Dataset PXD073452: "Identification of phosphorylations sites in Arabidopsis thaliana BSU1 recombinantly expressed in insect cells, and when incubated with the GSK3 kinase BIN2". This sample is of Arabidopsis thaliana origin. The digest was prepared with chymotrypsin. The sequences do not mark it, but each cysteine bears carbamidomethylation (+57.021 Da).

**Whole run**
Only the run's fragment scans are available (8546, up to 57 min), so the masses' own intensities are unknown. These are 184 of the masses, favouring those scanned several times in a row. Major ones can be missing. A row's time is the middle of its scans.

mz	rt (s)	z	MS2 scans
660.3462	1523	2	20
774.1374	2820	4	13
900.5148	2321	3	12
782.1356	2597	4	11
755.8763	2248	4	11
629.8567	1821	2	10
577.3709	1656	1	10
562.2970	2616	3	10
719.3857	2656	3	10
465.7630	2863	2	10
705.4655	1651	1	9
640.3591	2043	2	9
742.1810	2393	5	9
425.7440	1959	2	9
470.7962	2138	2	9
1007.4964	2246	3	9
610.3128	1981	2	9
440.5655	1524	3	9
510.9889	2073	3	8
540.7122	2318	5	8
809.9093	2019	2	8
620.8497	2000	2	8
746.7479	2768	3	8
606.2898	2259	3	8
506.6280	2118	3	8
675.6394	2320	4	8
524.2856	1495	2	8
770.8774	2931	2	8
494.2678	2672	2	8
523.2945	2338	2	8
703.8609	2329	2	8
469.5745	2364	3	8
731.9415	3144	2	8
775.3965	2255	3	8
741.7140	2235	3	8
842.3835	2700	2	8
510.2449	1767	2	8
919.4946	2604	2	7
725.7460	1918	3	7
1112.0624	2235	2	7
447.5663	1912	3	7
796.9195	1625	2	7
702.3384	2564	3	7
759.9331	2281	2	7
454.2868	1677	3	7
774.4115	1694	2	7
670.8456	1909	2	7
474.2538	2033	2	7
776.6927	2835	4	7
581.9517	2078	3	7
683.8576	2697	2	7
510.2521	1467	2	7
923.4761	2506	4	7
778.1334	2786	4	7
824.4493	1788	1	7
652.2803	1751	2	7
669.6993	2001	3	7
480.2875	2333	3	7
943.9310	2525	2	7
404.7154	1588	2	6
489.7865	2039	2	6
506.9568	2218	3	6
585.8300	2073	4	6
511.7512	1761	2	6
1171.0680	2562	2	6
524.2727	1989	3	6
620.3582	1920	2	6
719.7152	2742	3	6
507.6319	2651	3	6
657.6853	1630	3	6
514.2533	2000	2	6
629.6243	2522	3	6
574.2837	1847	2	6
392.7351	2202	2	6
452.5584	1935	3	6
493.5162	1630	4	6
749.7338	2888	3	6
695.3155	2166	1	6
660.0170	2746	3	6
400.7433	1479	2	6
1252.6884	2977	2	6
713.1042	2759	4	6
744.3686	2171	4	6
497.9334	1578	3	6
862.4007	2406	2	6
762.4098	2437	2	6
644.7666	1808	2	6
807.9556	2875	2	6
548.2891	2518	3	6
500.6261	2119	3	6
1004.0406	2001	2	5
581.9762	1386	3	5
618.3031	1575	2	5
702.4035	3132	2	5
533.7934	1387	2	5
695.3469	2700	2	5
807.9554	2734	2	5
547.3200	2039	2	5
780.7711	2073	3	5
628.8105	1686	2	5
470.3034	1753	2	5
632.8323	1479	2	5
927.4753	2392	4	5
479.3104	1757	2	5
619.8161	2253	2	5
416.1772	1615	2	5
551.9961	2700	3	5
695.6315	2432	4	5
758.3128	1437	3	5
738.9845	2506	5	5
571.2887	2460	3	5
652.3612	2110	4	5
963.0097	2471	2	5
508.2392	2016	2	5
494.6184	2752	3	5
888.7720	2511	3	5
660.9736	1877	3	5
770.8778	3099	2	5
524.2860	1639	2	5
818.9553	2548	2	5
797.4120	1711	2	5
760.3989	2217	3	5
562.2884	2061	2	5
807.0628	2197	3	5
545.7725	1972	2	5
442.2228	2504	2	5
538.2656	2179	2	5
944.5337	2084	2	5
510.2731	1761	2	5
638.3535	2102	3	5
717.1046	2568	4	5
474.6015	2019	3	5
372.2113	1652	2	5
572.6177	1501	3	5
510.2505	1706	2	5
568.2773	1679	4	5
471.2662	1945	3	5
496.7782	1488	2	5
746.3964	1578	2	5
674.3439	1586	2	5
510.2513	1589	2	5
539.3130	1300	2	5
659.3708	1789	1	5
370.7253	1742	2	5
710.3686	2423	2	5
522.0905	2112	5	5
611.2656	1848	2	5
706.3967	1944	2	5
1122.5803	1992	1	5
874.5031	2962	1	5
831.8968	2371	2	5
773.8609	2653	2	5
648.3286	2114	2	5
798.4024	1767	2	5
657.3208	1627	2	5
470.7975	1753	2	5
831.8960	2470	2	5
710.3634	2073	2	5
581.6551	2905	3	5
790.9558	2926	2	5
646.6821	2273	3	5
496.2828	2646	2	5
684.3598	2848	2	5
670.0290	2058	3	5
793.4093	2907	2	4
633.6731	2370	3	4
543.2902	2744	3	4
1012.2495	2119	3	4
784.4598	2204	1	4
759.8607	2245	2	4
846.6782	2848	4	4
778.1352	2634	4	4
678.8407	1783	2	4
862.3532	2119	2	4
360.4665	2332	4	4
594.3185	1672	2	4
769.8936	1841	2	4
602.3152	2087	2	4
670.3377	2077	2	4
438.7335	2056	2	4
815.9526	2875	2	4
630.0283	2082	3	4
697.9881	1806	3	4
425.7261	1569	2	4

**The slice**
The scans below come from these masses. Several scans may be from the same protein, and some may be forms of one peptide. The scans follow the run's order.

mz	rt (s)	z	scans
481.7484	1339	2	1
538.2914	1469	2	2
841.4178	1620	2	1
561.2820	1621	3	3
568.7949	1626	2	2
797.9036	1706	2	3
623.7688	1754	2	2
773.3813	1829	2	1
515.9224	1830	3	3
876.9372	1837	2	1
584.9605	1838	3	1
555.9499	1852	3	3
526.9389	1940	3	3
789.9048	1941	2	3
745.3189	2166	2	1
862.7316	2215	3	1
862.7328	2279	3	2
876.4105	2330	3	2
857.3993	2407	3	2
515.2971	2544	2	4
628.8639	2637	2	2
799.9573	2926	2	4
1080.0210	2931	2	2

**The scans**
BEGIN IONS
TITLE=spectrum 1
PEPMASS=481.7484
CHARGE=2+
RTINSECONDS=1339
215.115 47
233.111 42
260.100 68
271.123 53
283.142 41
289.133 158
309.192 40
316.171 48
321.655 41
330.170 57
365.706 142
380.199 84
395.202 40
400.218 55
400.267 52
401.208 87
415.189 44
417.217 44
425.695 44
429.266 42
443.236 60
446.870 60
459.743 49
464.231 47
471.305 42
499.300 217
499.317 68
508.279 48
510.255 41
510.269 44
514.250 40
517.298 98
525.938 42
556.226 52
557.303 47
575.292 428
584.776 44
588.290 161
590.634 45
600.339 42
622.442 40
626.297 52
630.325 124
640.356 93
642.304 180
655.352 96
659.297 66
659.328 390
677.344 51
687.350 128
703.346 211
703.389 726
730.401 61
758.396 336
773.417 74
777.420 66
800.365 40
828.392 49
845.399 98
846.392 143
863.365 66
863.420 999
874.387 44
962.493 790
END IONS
Top hit: VCKKNGAW
Posterior probability: 99%
Source protein: Chymotrypsinogen A (P00766, Bos taurus), a common contaminant
Peak identities: [(575.292, "y5"), (687.350, "b6"), (703.389, "y6"), (730.401, "a7"), (758.396, "b7"), (846.392, "y7-NH3"), (863.420, "y7")]

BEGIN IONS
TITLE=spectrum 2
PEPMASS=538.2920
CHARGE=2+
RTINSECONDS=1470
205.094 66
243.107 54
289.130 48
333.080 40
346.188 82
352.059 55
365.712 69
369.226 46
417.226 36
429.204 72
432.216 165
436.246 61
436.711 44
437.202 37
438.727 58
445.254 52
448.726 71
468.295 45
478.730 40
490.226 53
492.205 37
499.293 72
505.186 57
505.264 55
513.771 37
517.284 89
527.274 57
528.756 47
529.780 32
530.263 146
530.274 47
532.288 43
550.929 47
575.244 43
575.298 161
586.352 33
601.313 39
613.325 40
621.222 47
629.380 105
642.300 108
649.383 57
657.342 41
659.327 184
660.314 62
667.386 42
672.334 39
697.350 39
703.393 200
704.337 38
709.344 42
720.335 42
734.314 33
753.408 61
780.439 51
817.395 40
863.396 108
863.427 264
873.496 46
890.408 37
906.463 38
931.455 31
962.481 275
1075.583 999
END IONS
Compared with scan 1, the neutral mass is about 113.09 Da heavier. The peaks in common include that scan's y5, y6 and y7.
Top hit: LVCKKNGAW
Posterior probability: 99%
Source protein: Chymotrypsinogen A (P00766, Bos taurus), a common contaminant
Peak identities: [(205.094, "y1"), (243.107, "int. NGA"), (417.226, "int. CKK"), (432.216, "y7^2"), (436.246, "b8^2"), (529.780, "precursor-NH3^2"), (575.298, "y5"), (629.380, "b5"), (703.393, "y6"), (863.427, "y7"), (962.481, "y8"), (1075.583, "precursor")]

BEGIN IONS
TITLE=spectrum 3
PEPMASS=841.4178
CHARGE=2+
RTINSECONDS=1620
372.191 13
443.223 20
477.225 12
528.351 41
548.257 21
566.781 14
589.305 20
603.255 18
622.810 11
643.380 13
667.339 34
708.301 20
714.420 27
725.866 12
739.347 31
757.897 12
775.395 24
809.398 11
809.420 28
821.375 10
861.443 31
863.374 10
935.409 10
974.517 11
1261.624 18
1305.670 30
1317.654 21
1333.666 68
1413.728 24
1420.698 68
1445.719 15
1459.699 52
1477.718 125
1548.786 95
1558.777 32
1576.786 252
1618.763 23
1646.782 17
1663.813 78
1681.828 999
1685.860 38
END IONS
Top hit: GTKIKDAM[Oxidation]ICAGASGVS
Posterior probability: 99%
Source protein: Chymotrypsinogen A (P00766, Bos taurus), a common contaminant
Peak identities: [(477.225, "y6"), (528.351, "b5"), (548.257, "y7"), (622.810, "b12-H2O^2"), (643.380, "b6"), (667.339, "b13^2"), (708.301, "y8"), (714.420, "b7"), (739.347, "b15^2"), (809.420, "precursor-CH4SO^2"), (821.375, "y9"), (861.443, "b8"), (974.517, "b9"), (1305.670, "a13"), (1333.666, "b13"), (1413.728, "b15-CH4SO"), (1420.698, "b14"), (1459.699, "b15-H2O"), (1477.718, "b15"), (1548.786, "a16"), (1558.777, "b16-H2O"), (1576.786, "b16"), (1681.828, "precursor")]

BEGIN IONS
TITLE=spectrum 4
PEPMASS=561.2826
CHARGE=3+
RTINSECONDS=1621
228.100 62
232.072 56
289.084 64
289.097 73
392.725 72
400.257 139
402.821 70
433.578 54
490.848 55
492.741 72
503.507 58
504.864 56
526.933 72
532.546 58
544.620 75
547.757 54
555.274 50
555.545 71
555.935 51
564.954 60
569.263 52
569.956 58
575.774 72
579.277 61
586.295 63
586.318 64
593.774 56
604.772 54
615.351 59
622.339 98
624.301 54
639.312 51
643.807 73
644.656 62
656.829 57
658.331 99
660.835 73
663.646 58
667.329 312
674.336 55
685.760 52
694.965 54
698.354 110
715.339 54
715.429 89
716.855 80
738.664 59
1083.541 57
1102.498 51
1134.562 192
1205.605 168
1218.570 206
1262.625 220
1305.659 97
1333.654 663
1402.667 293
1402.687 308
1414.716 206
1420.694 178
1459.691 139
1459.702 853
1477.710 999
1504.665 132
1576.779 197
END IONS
The same neutral mass as scan 3, at another charge and at about the same time. Shared peaks include scan 3's b13, b13^2, b14, b15 and b16.
Top hit: GTKIKDAM[Oxidation]ICAGASGVS
Posterior probability: 98%
Source protein: Chymotrypsinogen A (P00766, Bos taurus), a common contaminant
Peak identities: [(289.097, "int. CAG"), (400.257, "b4"), (555.274, "precursor-H2O^3"), (658.331, "b13-H2O^2"), (667.329, "b13^2"), (1134.562, "b10"), (1205.605, "b11"), (1218.570, "y13-CH4SO"), (1262.625, "b12"), (1305.659, "a13"), (1333.654, "b13"), (1402.687, "b14-H2O"), (1420.694, "b14"), (1459.702, "b15-H2O"), (1477.710, "b15"), (1576.779, "b16")]

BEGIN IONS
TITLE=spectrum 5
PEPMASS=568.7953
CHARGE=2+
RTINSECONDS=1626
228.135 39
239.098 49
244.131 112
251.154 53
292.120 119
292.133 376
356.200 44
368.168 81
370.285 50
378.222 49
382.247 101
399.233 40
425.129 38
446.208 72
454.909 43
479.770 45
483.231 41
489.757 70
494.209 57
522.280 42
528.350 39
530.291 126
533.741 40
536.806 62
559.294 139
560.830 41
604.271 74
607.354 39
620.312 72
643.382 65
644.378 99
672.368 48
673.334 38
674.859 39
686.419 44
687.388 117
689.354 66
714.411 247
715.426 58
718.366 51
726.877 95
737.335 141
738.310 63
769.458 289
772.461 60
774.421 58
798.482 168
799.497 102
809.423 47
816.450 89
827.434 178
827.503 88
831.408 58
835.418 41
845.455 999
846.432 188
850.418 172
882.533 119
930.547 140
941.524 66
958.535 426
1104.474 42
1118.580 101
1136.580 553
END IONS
Compared with scan 3, this peptide measures about 545.25 Da lighter. Shared peaks include that scan's b5, b6 and b7.
Top hit: GTKIKDAMIC
Posterior probability: 99%
Source protein: Chymotrypsinogen A (P00766, Bos taurus), a common contaminant
Peak identities: [(244.131, "int. KD"), (292.133, "y2"), (382.247, "b4-H2O"), (446.208, "int. KDAM"), (479.770, "b9^2"), (489.757, "y8^2"), (494.209, "y4"), (528.350, "b5"), (643.382, "b6"), (686.419, "a7"), (714.411, "b7"), (737.335, "y6"), (827.434, "b8-H2O"), (845.455, "b8"), (850.418, "y7"), (930.547, "a9"), (941.524, "b9-NH3"), (958.535, "b9"), (1136.580, "precursor")]

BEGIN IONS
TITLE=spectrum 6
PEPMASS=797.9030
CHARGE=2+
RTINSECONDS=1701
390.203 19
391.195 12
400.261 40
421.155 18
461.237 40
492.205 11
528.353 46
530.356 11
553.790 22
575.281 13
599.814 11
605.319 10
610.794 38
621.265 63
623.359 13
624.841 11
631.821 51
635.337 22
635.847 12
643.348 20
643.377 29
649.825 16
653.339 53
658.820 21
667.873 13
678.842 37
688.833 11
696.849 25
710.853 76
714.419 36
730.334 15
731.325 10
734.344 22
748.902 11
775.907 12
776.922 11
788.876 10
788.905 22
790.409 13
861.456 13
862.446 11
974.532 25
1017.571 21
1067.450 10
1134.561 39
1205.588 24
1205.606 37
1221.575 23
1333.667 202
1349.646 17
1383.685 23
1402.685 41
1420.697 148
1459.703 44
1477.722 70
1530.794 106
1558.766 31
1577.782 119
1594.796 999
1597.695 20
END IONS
Against scan 3, this peptide measures about 87.03 Da lighter. Recurring here: that scan's b5, b6, b7, b8, b9, b13, b14 and b15. Moved by the same mass: that scan's y6 to 390.203 (y5 here), y7 to 461.237 (y6 here), y8 to 621.265 (y7 here), y9 to 734.344 (y8 here).
Top hit: GTKIKDAM[Oxidation]ICAGASGV
Posterior probability: 99%
Source protein: Chymotrypsinogen A (P00766, Bos taurus), a common contaminant
Peak identities: [(390.203, "y5"), (400.261, "b4"), (461.237, "y6"), (528.353, "b5"), (621.265, "y7"), (631.821, "b12^2"), (643.377, "b6"), (658.820, "b13-NH3^2"), (710.853, "b14^2"), (714.419, "b7"), (734.344, "y8"), (788.905, "precursor-H2O^2"), (861.456, "b8"), (974.532, "b9"), (1067.450, "y11"), (1134.561, "b10"), (1205.606, "b11"), (1333.667, "b13"), (1402.685, "b14-H2O"), (1420.697, "b14"), (1459.703, "b15-H2O"), (1477.722, "b15"), (1594.796, "precursor")]

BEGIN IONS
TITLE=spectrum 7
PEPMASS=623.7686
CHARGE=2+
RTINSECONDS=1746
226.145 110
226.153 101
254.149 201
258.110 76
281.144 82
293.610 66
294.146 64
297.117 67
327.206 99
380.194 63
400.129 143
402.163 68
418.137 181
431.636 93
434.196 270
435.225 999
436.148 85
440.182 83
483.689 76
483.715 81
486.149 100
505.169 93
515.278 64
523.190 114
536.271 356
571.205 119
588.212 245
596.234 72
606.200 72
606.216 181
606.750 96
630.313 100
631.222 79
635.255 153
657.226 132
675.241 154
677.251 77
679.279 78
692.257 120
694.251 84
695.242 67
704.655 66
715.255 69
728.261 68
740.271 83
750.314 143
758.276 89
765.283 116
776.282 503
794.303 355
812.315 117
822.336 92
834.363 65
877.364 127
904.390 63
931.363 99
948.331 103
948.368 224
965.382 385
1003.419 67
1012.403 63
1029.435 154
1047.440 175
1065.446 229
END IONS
Top hit: SSTCSTSTPGVY
Posterior probability: 99%
Source protein: Chymotrypsinogen A (P00766, Bos taurus), a common contaminant
Peak identities: [(254.149, "int. PGV"), (258.110, "b3-H2O"), (281.144, "y2"), (418.137, "b4-H2O"), (435.225, "y4"), (436.148, "b4"), (505.169, "b5-H2O"), (523.190, "b5"), (536.271, "y5"), (606.216, "b6-H2O"), (794.303, "b8-H2O"), (812.315, "b8"), (948.368, "b10-H2O"), (1047.440, "b11-H2O"), (1065.446, "b11")]

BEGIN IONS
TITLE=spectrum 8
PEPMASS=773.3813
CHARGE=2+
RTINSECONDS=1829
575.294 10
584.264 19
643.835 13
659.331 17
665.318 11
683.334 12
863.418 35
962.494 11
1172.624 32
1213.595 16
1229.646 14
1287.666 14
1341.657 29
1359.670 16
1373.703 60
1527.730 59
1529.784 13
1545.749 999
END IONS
Compared with scan 2, this peptide measures about 470.18 Da heavier. The peaks in common include scan 2's y5, y7 and y8.
Top hit: GDSGGPLVCKKNGAW
Posterior probability: 99%
Source protein: Chymotrypsinogen A (P00766, Bos taurus), a common contaminant
Peak identities: [(575.294, "y5"), (584.264, "b7"), (643.835, "y12^2"), (665.318, "b8-H2O"), (683.334, "b8"), (863.418, "y7"), (962.494, "y8"), (1172.624, "y10"), (1213.595, "b12"), (1229.646, "y11"), (1341.657, "b14"), (1373.703, "y13"), (1545.749, "precursor")]

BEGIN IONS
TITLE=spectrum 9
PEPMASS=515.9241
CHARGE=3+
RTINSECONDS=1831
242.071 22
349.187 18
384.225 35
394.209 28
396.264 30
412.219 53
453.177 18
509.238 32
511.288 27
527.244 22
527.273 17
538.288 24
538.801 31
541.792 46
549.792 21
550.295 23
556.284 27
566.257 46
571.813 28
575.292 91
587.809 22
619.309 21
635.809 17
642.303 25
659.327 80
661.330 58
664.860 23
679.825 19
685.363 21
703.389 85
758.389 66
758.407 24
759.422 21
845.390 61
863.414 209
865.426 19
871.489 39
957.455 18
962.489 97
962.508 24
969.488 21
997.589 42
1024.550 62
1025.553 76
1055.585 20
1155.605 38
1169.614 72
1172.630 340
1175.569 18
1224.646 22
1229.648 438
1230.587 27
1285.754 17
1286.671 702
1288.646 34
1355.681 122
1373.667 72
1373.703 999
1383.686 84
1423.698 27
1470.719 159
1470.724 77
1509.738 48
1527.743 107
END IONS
Same neutral mass as scan 8, at another charge and at about the same time. The peaks in common include scan 8's y5, y7, y8, y10, y11 and y13.
Top hit: GDSGGPLVCKKNGAW
Posterior probability: 99%
Source protein: Chymotrypsinogen A (P00766, Bos taurus), a common contaminant
Peak identities: [(453.177, "b6-H2O"), (538.288, "y9^2"), (566.257, "b7-H2O"), (575.292, "y5"), (635.809, "b13^2"), (703.389, "y6"), (863.414, "y7"), (962.489, "y8"), (1155.605, "y10-NH3"), (1172.630, "y10"), (1229.648, "y11"), (1286.671, "y12"), (1355.681, "y13-H2O"), (1373.703, "y13"), (1470.719, "y14-H2O")]

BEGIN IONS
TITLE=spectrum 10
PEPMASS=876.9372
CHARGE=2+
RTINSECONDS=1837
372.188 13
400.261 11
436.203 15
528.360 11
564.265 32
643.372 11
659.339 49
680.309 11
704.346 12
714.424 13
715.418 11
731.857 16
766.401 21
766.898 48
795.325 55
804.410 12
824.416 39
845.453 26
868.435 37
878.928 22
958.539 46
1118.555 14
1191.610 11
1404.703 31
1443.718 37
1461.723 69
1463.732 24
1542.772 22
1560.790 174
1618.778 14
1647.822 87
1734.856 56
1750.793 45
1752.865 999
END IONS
Relative to scan 5, this peptide measures about 616.28 Da heavier. Recurring here: scan 5's b5, b6, b7, b8 and b9.
Top hit: GTKIKDAMICAGASGVSS
Posterior probability: 99%
Source protein: Chymotrypsinogen A (P00766, Bos taurus), a common contaminant
Peak identities: [(400.261, "b4"), (436.203, "y5"), (528.360, "b5"), (564.265, "y7"), (643.372, "b6"), (659.339, "b13^2"), (714.424, "b7"), (795.325, "y9"), (824.416, "b17^2"), (845.453, "b8"), (868.435, "precursor-NH3^2"), (958.539, "b9"), (1118.555, "b10"), (1404.703, "b14"), (1443.718, "b15-H2O"), (1461.723, "b15"), (1542.772, "b16-H2O"), (1560.790, "b16"), (1647.822, "b17"), (1752.865, "precursor")]

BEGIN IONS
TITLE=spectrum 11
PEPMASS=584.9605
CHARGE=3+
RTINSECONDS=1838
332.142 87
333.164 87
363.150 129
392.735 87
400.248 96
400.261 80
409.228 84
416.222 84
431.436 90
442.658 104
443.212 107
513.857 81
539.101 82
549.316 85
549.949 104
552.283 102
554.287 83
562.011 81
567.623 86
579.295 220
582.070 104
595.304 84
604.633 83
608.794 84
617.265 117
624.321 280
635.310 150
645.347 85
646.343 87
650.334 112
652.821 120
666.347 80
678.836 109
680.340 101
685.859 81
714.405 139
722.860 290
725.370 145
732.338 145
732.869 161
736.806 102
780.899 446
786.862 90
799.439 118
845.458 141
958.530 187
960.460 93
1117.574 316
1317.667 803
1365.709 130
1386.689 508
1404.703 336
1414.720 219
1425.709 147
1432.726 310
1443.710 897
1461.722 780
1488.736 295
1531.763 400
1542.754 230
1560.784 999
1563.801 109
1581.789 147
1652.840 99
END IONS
Same neutral mass as scan 10, at another charge and at about the same time. The peaks in common include that scan's b4, b8, b9, b14, b15 and b16.
Top hit: GTKIKDAMICAGASGVSS
Posterior probability: 99%
Source protein: Chymotrypsinogen A (P00766, Bos taurus), a common contaminant
Peak identities: [(400.261, "b4"), (579.295, "precursor-NH3^3"), (595.304, "b11^2"), (635.310, "y8"), (650.334, "b13-H2O^2"), (714.405, "b7"), (722.860, "b15-NH3^2"), (780.899, "b16^2"), (845.458, "b8"), (958.530, "b9"), (1317.667, "b13"), (1386.689, "b14-H2O"), (1404.703, "b14"), (1443.710, "b15-H2O"), (1461.722, "b15"), (1542.754, "b16-H2O"), (1560.784, "b16")]

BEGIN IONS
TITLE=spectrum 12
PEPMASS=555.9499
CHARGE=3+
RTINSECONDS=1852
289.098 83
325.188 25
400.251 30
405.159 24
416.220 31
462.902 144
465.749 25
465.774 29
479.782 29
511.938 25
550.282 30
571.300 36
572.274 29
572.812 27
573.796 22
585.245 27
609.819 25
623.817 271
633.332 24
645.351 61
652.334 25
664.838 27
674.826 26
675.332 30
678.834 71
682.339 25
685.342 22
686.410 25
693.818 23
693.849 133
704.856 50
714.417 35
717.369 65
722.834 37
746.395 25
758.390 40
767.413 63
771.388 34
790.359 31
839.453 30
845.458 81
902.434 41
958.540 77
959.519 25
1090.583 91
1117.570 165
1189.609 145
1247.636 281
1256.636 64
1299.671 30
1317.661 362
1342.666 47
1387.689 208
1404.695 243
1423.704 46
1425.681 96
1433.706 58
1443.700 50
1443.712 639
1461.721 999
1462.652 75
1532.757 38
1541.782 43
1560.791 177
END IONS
Compared with scan 3, this peptide measures about 15.99 Da lighter. The peaks in common include that scan's b7. Shifted by that mass: scan 3's b8 to 845.458, b9 to 958.540, b13 to 1317.661, b14 to 1404.695, b15 to 1461.721.
Top hit: GTKIKDAMICAGASGVS
Posterior probability: 99%
Source protein: Chymotrypsinogen A (P00766, Bos taurus), a common contaminant
Peak identities: [(289.098, "int. CAG"), (400.251, "b4"), (479.782, "b9^2"), (550.282, "precursor-NH3^3"), (623.817, "b12^2"), (693.849, "b14-H2O^2"), (714.417, "b7"), (845.458, "b8"), (958.540, "b9"), (1189.609, "b11"), (1299.671, "b13-H2O"), (1317.661, "b13"), (1387.689, "b14-NH3"), (1404.695, "b14"), (1443.712, "b15-H2O"), (1461.721, "b15"), (1560.791, "b16")]

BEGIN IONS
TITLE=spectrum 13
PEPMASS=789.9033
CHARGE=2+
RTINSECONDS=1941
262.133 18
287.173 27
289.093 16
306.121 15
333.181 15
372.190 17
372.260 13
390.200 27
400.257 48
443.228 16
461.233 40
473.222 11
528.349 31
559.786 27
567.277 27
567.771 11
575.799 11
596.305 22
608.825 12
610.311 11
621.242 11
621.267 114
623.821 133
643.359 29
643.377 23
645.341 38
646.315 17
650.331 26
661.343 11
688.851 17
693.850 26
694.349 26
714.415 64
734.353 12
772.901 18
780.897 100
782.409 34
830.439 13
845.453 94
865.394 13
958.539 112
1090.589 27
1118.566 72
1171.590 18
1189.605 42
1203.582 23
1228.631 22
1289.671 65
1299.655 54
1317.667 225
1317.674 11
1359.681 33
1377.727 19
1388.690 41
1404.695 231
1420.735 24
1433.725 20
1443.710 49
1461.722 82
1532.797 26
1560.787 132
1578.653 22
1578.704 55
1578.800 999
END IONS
Relative to scan 6, this peptide measures about 16.00 Da lighter. Shared peaks include scan 6's b4, b5, b6, b7, y5, y6, y7 and y8. Shifted by that mass, divided by the ion's charge: that scan's b8 to 845.453, b9 to 958.539, b10 to 1118.566, b11 to 1189.605, b12^2 to 623.821.
Top hit: GTKIKDAMICAGASGV
Posterior probability: 99%
Source protein: Chymotrypsinogen A (P00766, Bos taurus), a common contaminant
Peak identities: [(287.173, "b3"), (333.181, "y4"), (372.190, "y5-H2O"), (372.260, "a4"), (390.200, "y5"), (400.257, "b4"), (443.228, "y6-H2O"), (461.233, "y6"), (528.349, "b5"), (559.786, "b10^2"), (621.267, "y7"), (623.821, "b12^2"), (643.377, "b6"), (650.331, "b13-H2O^2"), (693.850, "b14-H2O^2"), (694.349, "b14-NH3^2"), (714.415, "b7"), (734.353, "y8"), (780.897, "precursor-H2O^2"), (845.453, "b8"), (865.394, "y9"), (958.539, "b9"), (1118.566, "b10"), (1171.590, "b11-H2O"), (1189.605, "b11"), (1228.631, "b12-H2O"), (1289.671, "a13"), (1299.655, "b13-H2O"), (1317.667, "b13"), (1404.695, "b14"), (1420.735, "y14"), (1433.725, "a15"), (1443.710, "b15-H2O"), (1461.722, "b15"), (1578.800, "precursor")]

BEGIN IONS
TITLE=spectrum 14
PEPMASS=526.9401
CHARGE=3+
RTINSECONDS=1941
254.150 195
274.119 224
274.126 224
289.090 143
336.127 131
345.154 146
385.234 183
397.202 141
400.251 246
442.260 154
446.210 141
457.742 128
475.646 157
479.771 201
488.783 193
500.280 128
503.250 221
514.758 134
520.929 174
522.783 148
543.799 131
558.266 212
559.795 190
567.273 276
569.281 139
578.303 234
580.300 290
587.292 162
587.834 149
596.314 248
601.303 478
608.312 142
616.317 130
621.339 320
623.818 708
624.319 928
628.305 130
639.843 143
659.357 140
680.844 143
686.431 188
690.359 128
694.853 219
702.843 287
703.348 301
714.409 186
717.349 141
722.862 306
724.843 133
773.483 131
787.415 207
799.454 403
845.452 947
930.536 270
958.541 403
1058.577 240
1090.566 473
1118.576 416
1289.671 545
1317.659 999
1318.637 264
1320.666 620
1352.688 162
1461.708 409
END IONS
The same neutral mass as scan 13, in a different charge state and at about the same time. Shared peaks include scan 13's b7, b8, b9, b10, b10^2, b12^2, b13 and b15.
Top hit: GTKIKDAMICAGASGV
Posterior probability: 99%
Source protein: Chymotrypsinogen A (P00766, Bos taurus), a common contaminant
Peak identities: [(400.251, "b4"), (479.771, "b9^2"), (520.929, "precursor-H2O^3"), (559.795, "b10^2"), (623.818, "b12^2"), (624.319, "b12^2 M+1"), (702.843, "b14^2"), (703.348, "b14^2 M+1"), (714.409, "b7"), (722.862, "b15-NH3^2"), (845.452, "b8"), (930.536, "a9"), (958.541, "b9"), (1090.566, "a10"), (1118.576, "b10"), (1289.671, "a13"), (1317.659, "b13"), (1461.708, "b15")]

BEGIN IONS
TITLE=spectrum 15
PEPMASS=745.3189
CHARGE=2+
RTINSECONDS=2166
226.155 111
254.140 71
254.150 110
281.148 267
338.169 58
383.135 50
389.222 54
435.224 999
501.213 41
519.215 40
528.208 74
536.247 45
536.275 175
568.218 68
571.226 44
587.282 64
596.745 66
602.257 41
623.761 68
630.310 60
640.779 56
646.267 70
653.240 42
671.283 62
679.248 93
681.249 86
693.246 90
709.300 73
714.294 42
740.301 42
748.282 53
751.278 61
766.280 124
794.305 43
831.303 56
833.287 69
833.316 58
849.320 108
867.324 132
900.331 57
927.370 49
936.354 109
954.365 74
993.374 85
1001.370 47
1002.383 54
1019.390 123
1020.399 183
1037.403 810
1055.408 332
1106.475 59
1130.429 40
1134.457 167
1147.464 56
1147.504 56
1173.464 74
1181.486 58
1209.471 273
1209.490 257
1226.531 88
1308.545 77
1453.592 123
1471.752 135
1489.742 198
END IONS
Against scan 7, this peptide measures about 243.10 Da heavier. Recurring here: that scan's y2, y4 and y5. Shifted by that mass: that scan's b4 to 679.248 (b6 here), b5 to 766.280 (b7 here), b8 to 1055.408 (b10 here), b11 to 1308.545 (b13 here).
Top hit: WGSSTCSTSTPGVY
Posterior probability: 99%
Source protein: Chymotrypsinogen A (P00766, Bos taurus), a common contaminant
Peak identities: [(254.150, "int. PGV"), (281.148, "y2"), (338.169, "y3"), (435.224, "y4"), (501.213, "b5-H2O"), (519.215, "b5"), (536.275, "y5"), (679.248, "b6"), (748.282, "b7-H2O"), (766.280, "b7"), (849.320, "b8-H2O"), (867.324, "b8"), (936.354, "b9-H2O"), (954.365, "b9"), (1037.403, "b10-H2O"), (1055.408, "b10"), (1134.457, "b11-H2O"), (1181.486, "a12"), (1209.490, "b12"), (1308.545, "b13")]

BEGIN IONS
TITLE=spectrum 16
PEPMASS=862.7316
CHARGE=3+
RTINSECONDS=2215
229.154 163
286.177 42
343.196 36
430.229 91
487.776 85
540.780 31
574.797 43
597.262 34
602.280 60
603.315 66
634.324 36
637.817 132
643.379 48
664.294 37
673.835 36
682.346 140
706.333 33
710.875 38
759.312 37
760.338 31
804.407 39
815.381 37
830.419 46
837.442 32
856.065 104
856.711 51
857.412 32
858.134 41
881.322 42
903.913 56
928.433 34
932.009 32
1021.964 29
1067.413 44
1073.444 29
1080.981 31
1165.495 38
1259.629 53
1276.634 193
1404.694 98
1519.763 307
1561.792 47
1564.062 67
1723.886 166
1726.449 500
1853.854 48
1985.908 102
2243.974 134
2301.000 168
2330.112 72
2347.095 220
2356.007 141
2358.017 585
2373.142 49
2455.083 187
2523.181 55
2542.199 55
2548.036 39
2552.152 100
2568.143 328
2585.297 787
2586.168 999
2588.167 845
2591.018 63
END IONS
Top hit: TKIKDAM[Oxidation]ICAGASGVSSCMGDSGGPL
Posterior probability: 90%
Source protein: Chymotrypsinogen A (P00766, Bos taurus), a common contaminant
Peak identities: [(229.154, "y2"), (286.177, "y3"), (343.196, "y4"), (430.229, "y5"), (574.797, "b10^2"), (602.280, "y7"), (682.346, "b13^2"), (1067.413, "y11"), (1276.634, "b12"), (1519.763, "b15"), (1853.854, "b18"), (2243.974, "b22"), (2301.000, "b23"), (2358.017, "b24"), (2455.083, "b25"), (2586.168, "precursor")]

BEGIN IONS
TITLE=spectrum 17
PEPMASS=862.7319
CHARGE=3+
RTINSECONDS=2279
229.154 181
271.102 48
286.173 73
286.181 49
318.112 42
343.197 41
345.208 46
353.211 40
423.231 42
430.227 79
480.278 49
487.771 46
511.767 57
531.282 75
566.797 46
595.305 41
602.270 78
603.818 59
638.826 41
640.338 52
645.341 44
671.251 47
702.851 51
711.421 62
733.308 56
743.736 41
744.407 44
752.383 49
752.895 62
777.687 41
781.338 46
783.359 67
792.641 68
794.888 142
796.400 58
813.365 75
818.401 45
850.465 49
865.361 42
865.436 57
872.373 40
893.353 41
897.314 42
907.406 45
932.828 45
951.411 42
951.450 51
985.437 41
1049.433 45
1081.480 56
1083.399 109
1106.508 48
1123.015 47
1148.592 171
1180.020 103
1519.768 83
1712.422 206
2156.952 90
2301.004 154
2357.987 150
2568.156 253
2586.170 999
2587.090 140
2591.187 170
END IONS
Same precursor as scan 16. A modification may sit on another residue here, which would move the fragments between the two sites. The peaks in common include that scan's b23, b24, y2, y3, y4, y5 and y7.
Top hit: TKIKDAMICAGASGVSSCM[Oxidation]GDSGGPL
Posterior probability: 85%
Alternative assignments: anything else (15%)
Source protein: Chymotrypsinogen A (P00766, Bos taurus), a common contaminant
Peak identities: [(229.154, "y2"), (286.173, "y3"), (318.112, "int. DAM"), (343.197, "y4"), (430.227, "y5"), (531.282, "b9^2"), (566.797, "b10^2"), (595.305, "b11^2"), (602.270, "y7"), (702.851, "b14^2"), (752.383, "b15^2"), (1083.399, "y11"), (2156.952, "b21"), (2301.004, "b23"), (2357.987, "b24"), (2586.170, "precursor")]

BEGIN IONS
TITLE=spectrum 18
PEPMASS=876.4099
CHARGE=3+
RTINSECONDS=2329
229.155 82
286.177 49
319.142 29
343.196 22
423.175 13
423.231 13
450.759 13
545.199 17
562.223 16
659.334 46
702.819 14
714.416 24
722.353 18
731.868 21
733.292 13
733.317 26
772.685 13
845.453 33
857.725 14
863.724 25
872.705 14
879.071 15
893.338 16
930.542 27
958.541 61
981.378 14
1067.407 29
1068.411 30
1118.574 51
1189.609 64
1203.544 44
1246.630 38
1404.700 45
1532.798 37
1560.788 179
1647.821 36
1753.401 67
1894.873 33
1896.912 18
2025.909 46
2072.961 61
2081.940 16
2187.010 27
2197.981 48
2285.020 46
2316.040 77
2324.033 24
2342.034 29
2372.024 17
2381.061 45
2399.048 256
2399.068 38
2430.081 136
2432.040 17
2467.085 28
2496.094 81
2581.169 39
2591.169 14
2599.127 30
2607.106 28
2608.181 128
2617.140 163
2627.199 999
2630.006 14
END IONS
Relative to scan 10, this peptide measures about 874.35 Da heavier. The peaks in common include scan 10's b7, b8, b9, b10, b13^2, b14, b16 and b17.
Top hit: GTKIKDAMICAGASGVSSCMGDSGGPL
Posterior probability: 99%
Source protein: Chymotrypsinogen A (P00766, Bos taurus), a common contaminant
Peak identities: [(229.155, "y2"), (286.177, "y3"), (343.196, "y4"), (423.231, "b8^2"), (659.334, "b13^2"), (714.416, "b7"), (722.353, "b15-H2O^2"), (733.317, "y8"), (845.453, "b8"), (893.338, "y9"), (930.542, "a9"), (958.541, "b9"), (1067.407, "y11"), (1068.411, "y11 M+1"), (1118.574, "b10"), (1189.609, "b11"), (1246.630, "b12"), (1404.700, "b14"), (1532.798, "a16"), (1560.788, "b16"), (1647.821, "b17"), (1894.873, "b19"), (2025.909, "b20"), (2197.981, "b22"), (2285.020, "b23"), (2324.033, "b24-H2O"), (2342.034, "b24"), (2381.061, "b25-H2O"), (2399.048, "b25"), (2496.094, "b26"), (2627.199, "precursor")]

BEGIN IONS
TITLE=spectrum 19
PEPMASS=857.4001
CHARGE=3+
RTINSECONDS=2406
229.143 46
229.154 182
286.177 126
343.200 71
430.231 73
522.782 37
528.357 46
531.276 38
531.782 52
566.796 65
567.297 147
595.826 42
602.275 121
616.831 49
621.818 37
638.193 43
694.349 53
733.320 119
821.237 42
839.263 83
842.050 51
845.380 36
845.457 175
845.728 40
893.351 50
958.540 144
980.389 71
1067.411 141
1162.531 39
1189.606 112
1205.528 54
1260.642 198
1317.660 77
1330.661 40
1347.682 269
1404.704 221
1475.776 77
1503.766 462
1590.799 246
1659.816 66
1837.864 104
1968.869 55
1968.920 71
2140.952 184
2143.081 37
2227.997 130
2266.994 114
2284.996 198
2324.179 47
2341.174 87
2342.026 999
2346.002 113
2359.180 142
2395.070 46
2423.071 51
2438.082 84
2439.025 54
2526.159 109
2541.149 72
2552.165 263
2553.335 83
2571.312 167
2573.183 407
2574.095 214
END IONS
Relative to scan 16, this peptide measures about 15.99 Da lighter. The peaks in common include scan 16's y2, y3, y4, y5, y7 and y11. Shifted by that mass, divided by the ion's charge: scan 16's b10^2 to 566.796, b12 to 1260.642, b15 to 1503.766, b18 to 1837.864, b22 to 2227.997.
Top hit: TKIKDAMICAGASGVSSCMGDSGGPL
Posterior probability: 99%
Source protein: Chymotrypsinogen A (P00766, Bos taurus), a common contaminant
Peak identities: [(229.154, "y2"), (286.177, "y3"), (343.200, "y4"), (430.231, "y5"), (531.276, "b9^2"), (566.796, "b10^2"), (602.275, "y7"), (621.818, "b12-H2O^2"), (694.349, "b14-NH3^2"), (733.320, "y8"), (893.351, "y9"), (980.389, "y10"), (1067.411, "y11"), (1189.606, "b11"), (1260.642, "b12"), (1330.661, "b13-NH3"), (1347.682, "b13"), (1404.704, "b14"), (1475.776, "a15"), (1503.766, "b15"), (1590.799, "b16"), (1659.816, "b17-H2O"), (1837.864, "b18"), (1968.920, "b19"), (2140.952, "b21"), (2227.997, "b22"), (2266.994, "b23-H2O"), (2284.996, "b23"), (2342.026, "b24")]

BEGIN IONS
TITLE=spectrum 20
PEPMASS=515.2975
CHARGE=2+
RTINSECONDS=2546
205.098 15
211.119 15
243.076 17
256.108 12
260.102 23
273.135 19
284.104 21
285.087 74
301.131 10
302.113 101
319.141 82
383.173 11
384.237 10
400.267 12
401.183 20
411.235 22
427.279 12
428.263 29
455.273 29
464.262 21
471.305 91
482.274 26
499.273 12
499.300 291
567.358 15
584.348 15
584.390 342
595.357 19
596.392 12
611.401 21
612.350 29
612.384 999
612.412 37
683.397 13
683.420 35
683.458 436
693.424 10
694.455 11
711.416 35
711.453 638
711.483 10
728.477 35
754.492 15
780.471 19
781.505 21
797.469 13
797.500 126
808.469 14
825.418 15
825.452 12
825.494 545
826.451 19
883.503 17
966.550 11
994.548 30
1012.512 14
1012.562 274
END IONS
Top hit: ARVTALVNW
Posterior probability: 99%
Source protein: Chymotrypsinogen A (P00766, Bos taurus), a common contaminant
Peak identities: [(205.098, "y1"), (211.119, "b2-NH3"), (301.131, "y2-H2O"), (302.113, "y2-NH3"), (319.141, "y2"), (400.267, "a4"), (401.183, "y3-NH3"), (411.235, "b4-NH3"), (428.263, "b4"), (471.305, "a5"), (482.274, "b5-NH3"), (499.300, "b5"), (584.390, "a6"), (595.357, "b6-NH3"), (612.384, "b6"), (683.458, "a7"), (711.453, "b7"), (797.500, "a8"), (808.469, "b8-NH3"), (825.494, "b8")]

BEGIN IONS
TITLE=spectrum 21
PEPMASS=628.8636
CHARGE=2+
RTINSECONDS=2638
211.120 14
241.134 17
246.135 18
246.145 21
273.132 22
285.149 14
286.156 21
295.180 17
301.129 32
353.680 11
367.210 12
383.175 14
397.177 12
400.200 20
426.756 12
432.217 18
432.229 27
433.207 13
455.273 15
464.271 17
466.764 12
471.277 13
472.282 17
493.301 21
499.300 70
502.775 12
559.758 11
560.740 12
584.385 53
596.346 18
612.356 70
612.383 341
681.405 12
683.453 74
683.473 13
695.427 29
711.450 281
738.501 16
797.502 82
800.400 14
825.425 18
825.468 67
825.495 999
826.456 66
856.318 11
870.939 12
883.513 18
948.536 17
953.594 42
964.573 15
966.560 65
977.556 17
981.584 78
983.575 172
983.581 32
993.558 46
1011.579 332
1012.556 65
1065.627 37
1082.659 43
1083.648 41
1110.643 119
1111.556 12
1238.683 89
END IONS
Against scan 20, this peptide measures about 227.13 Da heavier. Shared peaks include that scan's b5, b6, b7 and b8. Moved by the same mass: that scan's y1 to 432.229 (y3 here).
Top hit: ARVTALVNWVQ
Posterior probability: 99%
Source protein: Chymotrypsinogen A (P00766, Bos taurus), a common contaminant
Peak identities: [(211.120, "b2-NH3"), (246.145, "y2"), (286.156, "int. WV"), (301.129, "int. NW"), (400.200, "int. VNW"), (432.229, "y3"), (499.300, "b5"), (584.385, "a6"), (612.383, "b6"), (683.453, "a7"), (711.450, "b7"), (797.502, "a8"), (825.495, "b8"), (983.581, "a9"), (993.558, "b9-H2O"), (1011.579, "b9"), (1012.556, "y9-NH3"), (1110.643, "b10")]

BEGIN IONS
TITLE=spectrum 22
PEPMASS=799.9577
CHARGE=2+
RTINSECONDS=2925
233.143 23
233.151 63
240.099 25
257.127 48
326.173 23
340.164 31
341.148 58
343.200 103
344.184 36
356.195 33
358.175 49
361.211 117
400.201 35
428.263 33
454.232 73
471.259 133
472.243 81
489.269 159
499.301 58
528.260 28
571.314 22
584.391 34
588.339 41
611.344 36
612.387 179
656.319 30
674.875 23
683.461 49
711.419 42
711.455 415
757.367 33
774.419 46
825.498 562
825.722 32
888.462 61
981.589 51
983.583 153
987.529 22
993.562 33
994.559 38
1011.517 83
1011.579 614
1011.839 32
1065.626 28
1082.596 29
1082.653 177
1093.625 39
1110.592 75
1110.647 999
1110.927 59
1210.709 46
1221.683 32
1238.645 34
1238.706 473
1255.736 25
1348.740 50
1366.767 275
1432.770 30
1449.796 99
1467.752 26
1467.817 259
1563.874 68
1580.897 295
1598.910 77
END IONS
Compared with scan 21, the neutral mass is about 342.19 Da heavier. The peaks in common include that scan's b5, b6, b7, b8, b9 and b10. Shifted by that mass: that scan's y2 to 588.339 (y5 here), y3 to 774.419 (y6 here).
Top hit: ARVTALVNWVQQTL
Posterior probability: 99%
Source protein: Chymotrypsinogen A (P00766, Bos taurus), a common contaminant
Peak identities: [(233.151, "y2"), (257.127, "int. QQ"), (340.164, "int. QQT-H2O"), (343.200, "y3-H2O"), (344.184, "y3-NH3"), (356.195, "int. VQQ"), (358.175, "int. QQT"), (361.211, "y3"), (400.201, "int. VNW"), (428.263, "b4"), (471.259, "y4-H2O"), (472.243, "y4-NH3"), (489.269, "y4"), (499.301, "b5"), (528.260, "int. NWVQ"), (571.314, "y5-NH3"), (584.391, "a6"), (588.339, "y5"), (611.344, "b11-NH3^2"), (612.387, "b6"), (674.875, "b12-H2O^2"), (683.461, "a7"), (711.455, "b7"), (774.419, "y6"), (825.498, "b8"), (888.462, "y7"), (983.583, "a9"), (987.529, "y8"), (993.562, "b9-H2O"), (994.559, "b9-NH3"), (1011.579, "b9"), (1082.596, "y9-H2O"), (1082.653, "a10"), (1093.625, "b10-NH3"), (1110.647, "b10"), (1210.709, "a11"), (1221.683, "b11-NH3"), (1238.706, "b11"), (1366.767, "b12"), (1449.796, "b13-H2O"), (1467.817, "b13"), (1598.910, "precursor")]

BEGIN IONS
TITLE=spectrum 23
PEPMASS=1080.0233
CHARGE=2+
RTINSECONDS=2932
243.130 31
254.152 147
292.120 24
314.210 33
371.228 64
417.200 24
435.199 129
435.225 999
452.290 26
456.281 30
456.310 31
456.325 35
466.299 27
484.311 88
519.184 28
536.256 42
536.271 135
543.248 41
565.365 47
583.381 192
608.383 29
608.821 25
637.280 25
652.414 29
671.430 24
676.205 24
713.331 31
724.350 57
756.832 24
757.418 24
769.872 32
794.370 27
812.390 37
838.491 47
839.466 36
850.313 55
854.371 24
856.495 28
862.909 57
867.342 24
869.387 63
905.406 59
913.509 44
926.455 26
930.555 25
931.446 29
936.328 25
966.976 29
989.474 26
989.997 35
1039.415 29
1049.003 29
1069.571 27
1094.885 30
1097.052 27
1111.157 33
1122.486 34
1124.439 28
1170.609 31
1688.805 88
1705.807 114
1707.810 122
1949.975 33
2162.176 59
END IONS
Top hit: TLVGIVSWGSSTCSTSTPGVY
Posterior probability: 90%
Source protein: Chymotrypsinogen A (P00766, Bos taurus), a common contaminant
Peak identities: [(314.210, "b3"), (371.228, "b4"), (435.225, "y4"), (466.299, "b5-H2O"), (484.311, "b5"), (536.271, "y5"), (565.365, "b6-H2O"), (583.381, "b6"), (652.414, "b7-H2O"), (724.350, "y7"), (838.491, "b8-H2O"), (856.495, "b8"), (913.509, "b9"), (1069.571, "b11-H2O"), (1170.609, "b12-H2O")]

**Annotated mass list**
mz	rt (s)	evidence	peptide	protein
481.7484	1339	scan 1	VCKKNGAW	Chymotrypsinogen A (P00766) of Bos taurus, a contaminant
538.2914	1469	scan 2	LVCKKNGAW	Chymotrypsinogen A (P00766) of Bos taurus, a contaminant
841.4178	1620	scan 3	GTKIKDAM[Oxidation]ICAGASGVS	Chymotrypsinogen A (P00766) of Bos taurus, a contaminant
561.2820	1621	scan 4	GTKIKDAM[Oxidation]ICAGASGVS	Chymotrypsinogen A (P00766) of Bos taurus, a contaminant
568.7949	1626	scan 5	GTKIKDAMIC	Chymotrypsinogen A (P00766) of Bos taurus, a contaminant
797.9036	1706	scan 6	GTKIKDAM[Oxidation]ICAGASGV	Chymotrypsinogen A (P00766) of Bos taurus, a contaminant
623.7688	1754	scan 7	SSTCSTSTPGVY	Chymotrypsinogen A (P00766) of Bos taurus, a contaminant
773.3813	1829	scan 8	GDSGGPLVCKKNGAW	Chymotrypsinogen A (P00766) of Bos taurus, a contaminant
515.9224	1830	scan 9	GDSGGPLVCKKNGAW	Chymotrypsinogen A (P00766) of Bos taurus, a contaminant
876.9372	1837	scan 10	GTKIKDAMICAGASGVSS	Chymotrypsinogen A (P00766) of Bos taurus, a contaminant
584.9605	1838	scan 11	GTKIKDAMICAGASGVSS	Chymotrypsinogen A (P00766) of Bos taurus, a contaminant
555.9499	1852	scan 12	GTKIKDAMICAGASGVS	Chymotrypsinogen A (P00766) of Bos taurus, a contaminant
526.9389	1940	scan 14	GTKIKDAMICAGASGV	Chymotrypsinogen A (P00766) of Bos taurus, a contaminant
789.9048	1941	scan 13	GTKIKDAMICAGASGV	Chymotrypsinogen A (P00766) of Bos taurus, a contaminant
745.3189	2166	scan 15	WGSSTCSTSTPGVY	Chymotrypsinogen A (P00766) of Bos taurus, a contaminant
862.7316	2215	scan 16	TKIKDAM[Oxidation]ICAGASGVSSCMGDSGGPL	Chymotrypsinogen A (P00766) of Bos taurus, a contaminant
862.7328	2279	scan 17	TKIKDAMICAGASGVSSCM[Oxidation]GDSGGPL	Chymotrypsinogen A (P00766) of Bos taurus, a contaminant
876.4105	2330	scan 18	GTKIKDAMICAGASGVSSCMGDSGGPL	Chymotrypsinogen A (P00766) of Bos taurus, a contaminant
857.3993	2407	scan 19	TKIKDAMICAGASGVSSCMGDSGGPL	Chymotrypsinogen A (P00766) of Bos taurus, a contaminant
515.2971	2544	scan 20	ARVTALVNW	Chymotrypsinogen A (P00766) of Bos taurus, a contaminant
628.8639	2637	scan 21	ARVTALVNWVQ	Chymotrypsinogen A (P00766) of Bos taurus, a contaminant
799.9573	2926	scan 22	ARVTALVNWVQQTL	Chymotrypsinogen A (P00766) of Bos taurus, a contaminant
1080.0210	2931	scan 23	TLVGIVSWGSSTCSTSTPGVY	Chymotrypsinogen A (P00766) of Bos taurus, a contaminant

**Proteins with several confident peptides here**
- Scans 1, 2, 3, 4, 5, 6, 7, 8, 9, 10, 11, 12, 13, 14, 15, 16, 17, 18, 19, 20, 21, 22 and 23: 15 peptides of Chymotrypsinogen A (P00766, Bos taurus), a common contaminant. These scans cover residues 173-242 of its 245 residues.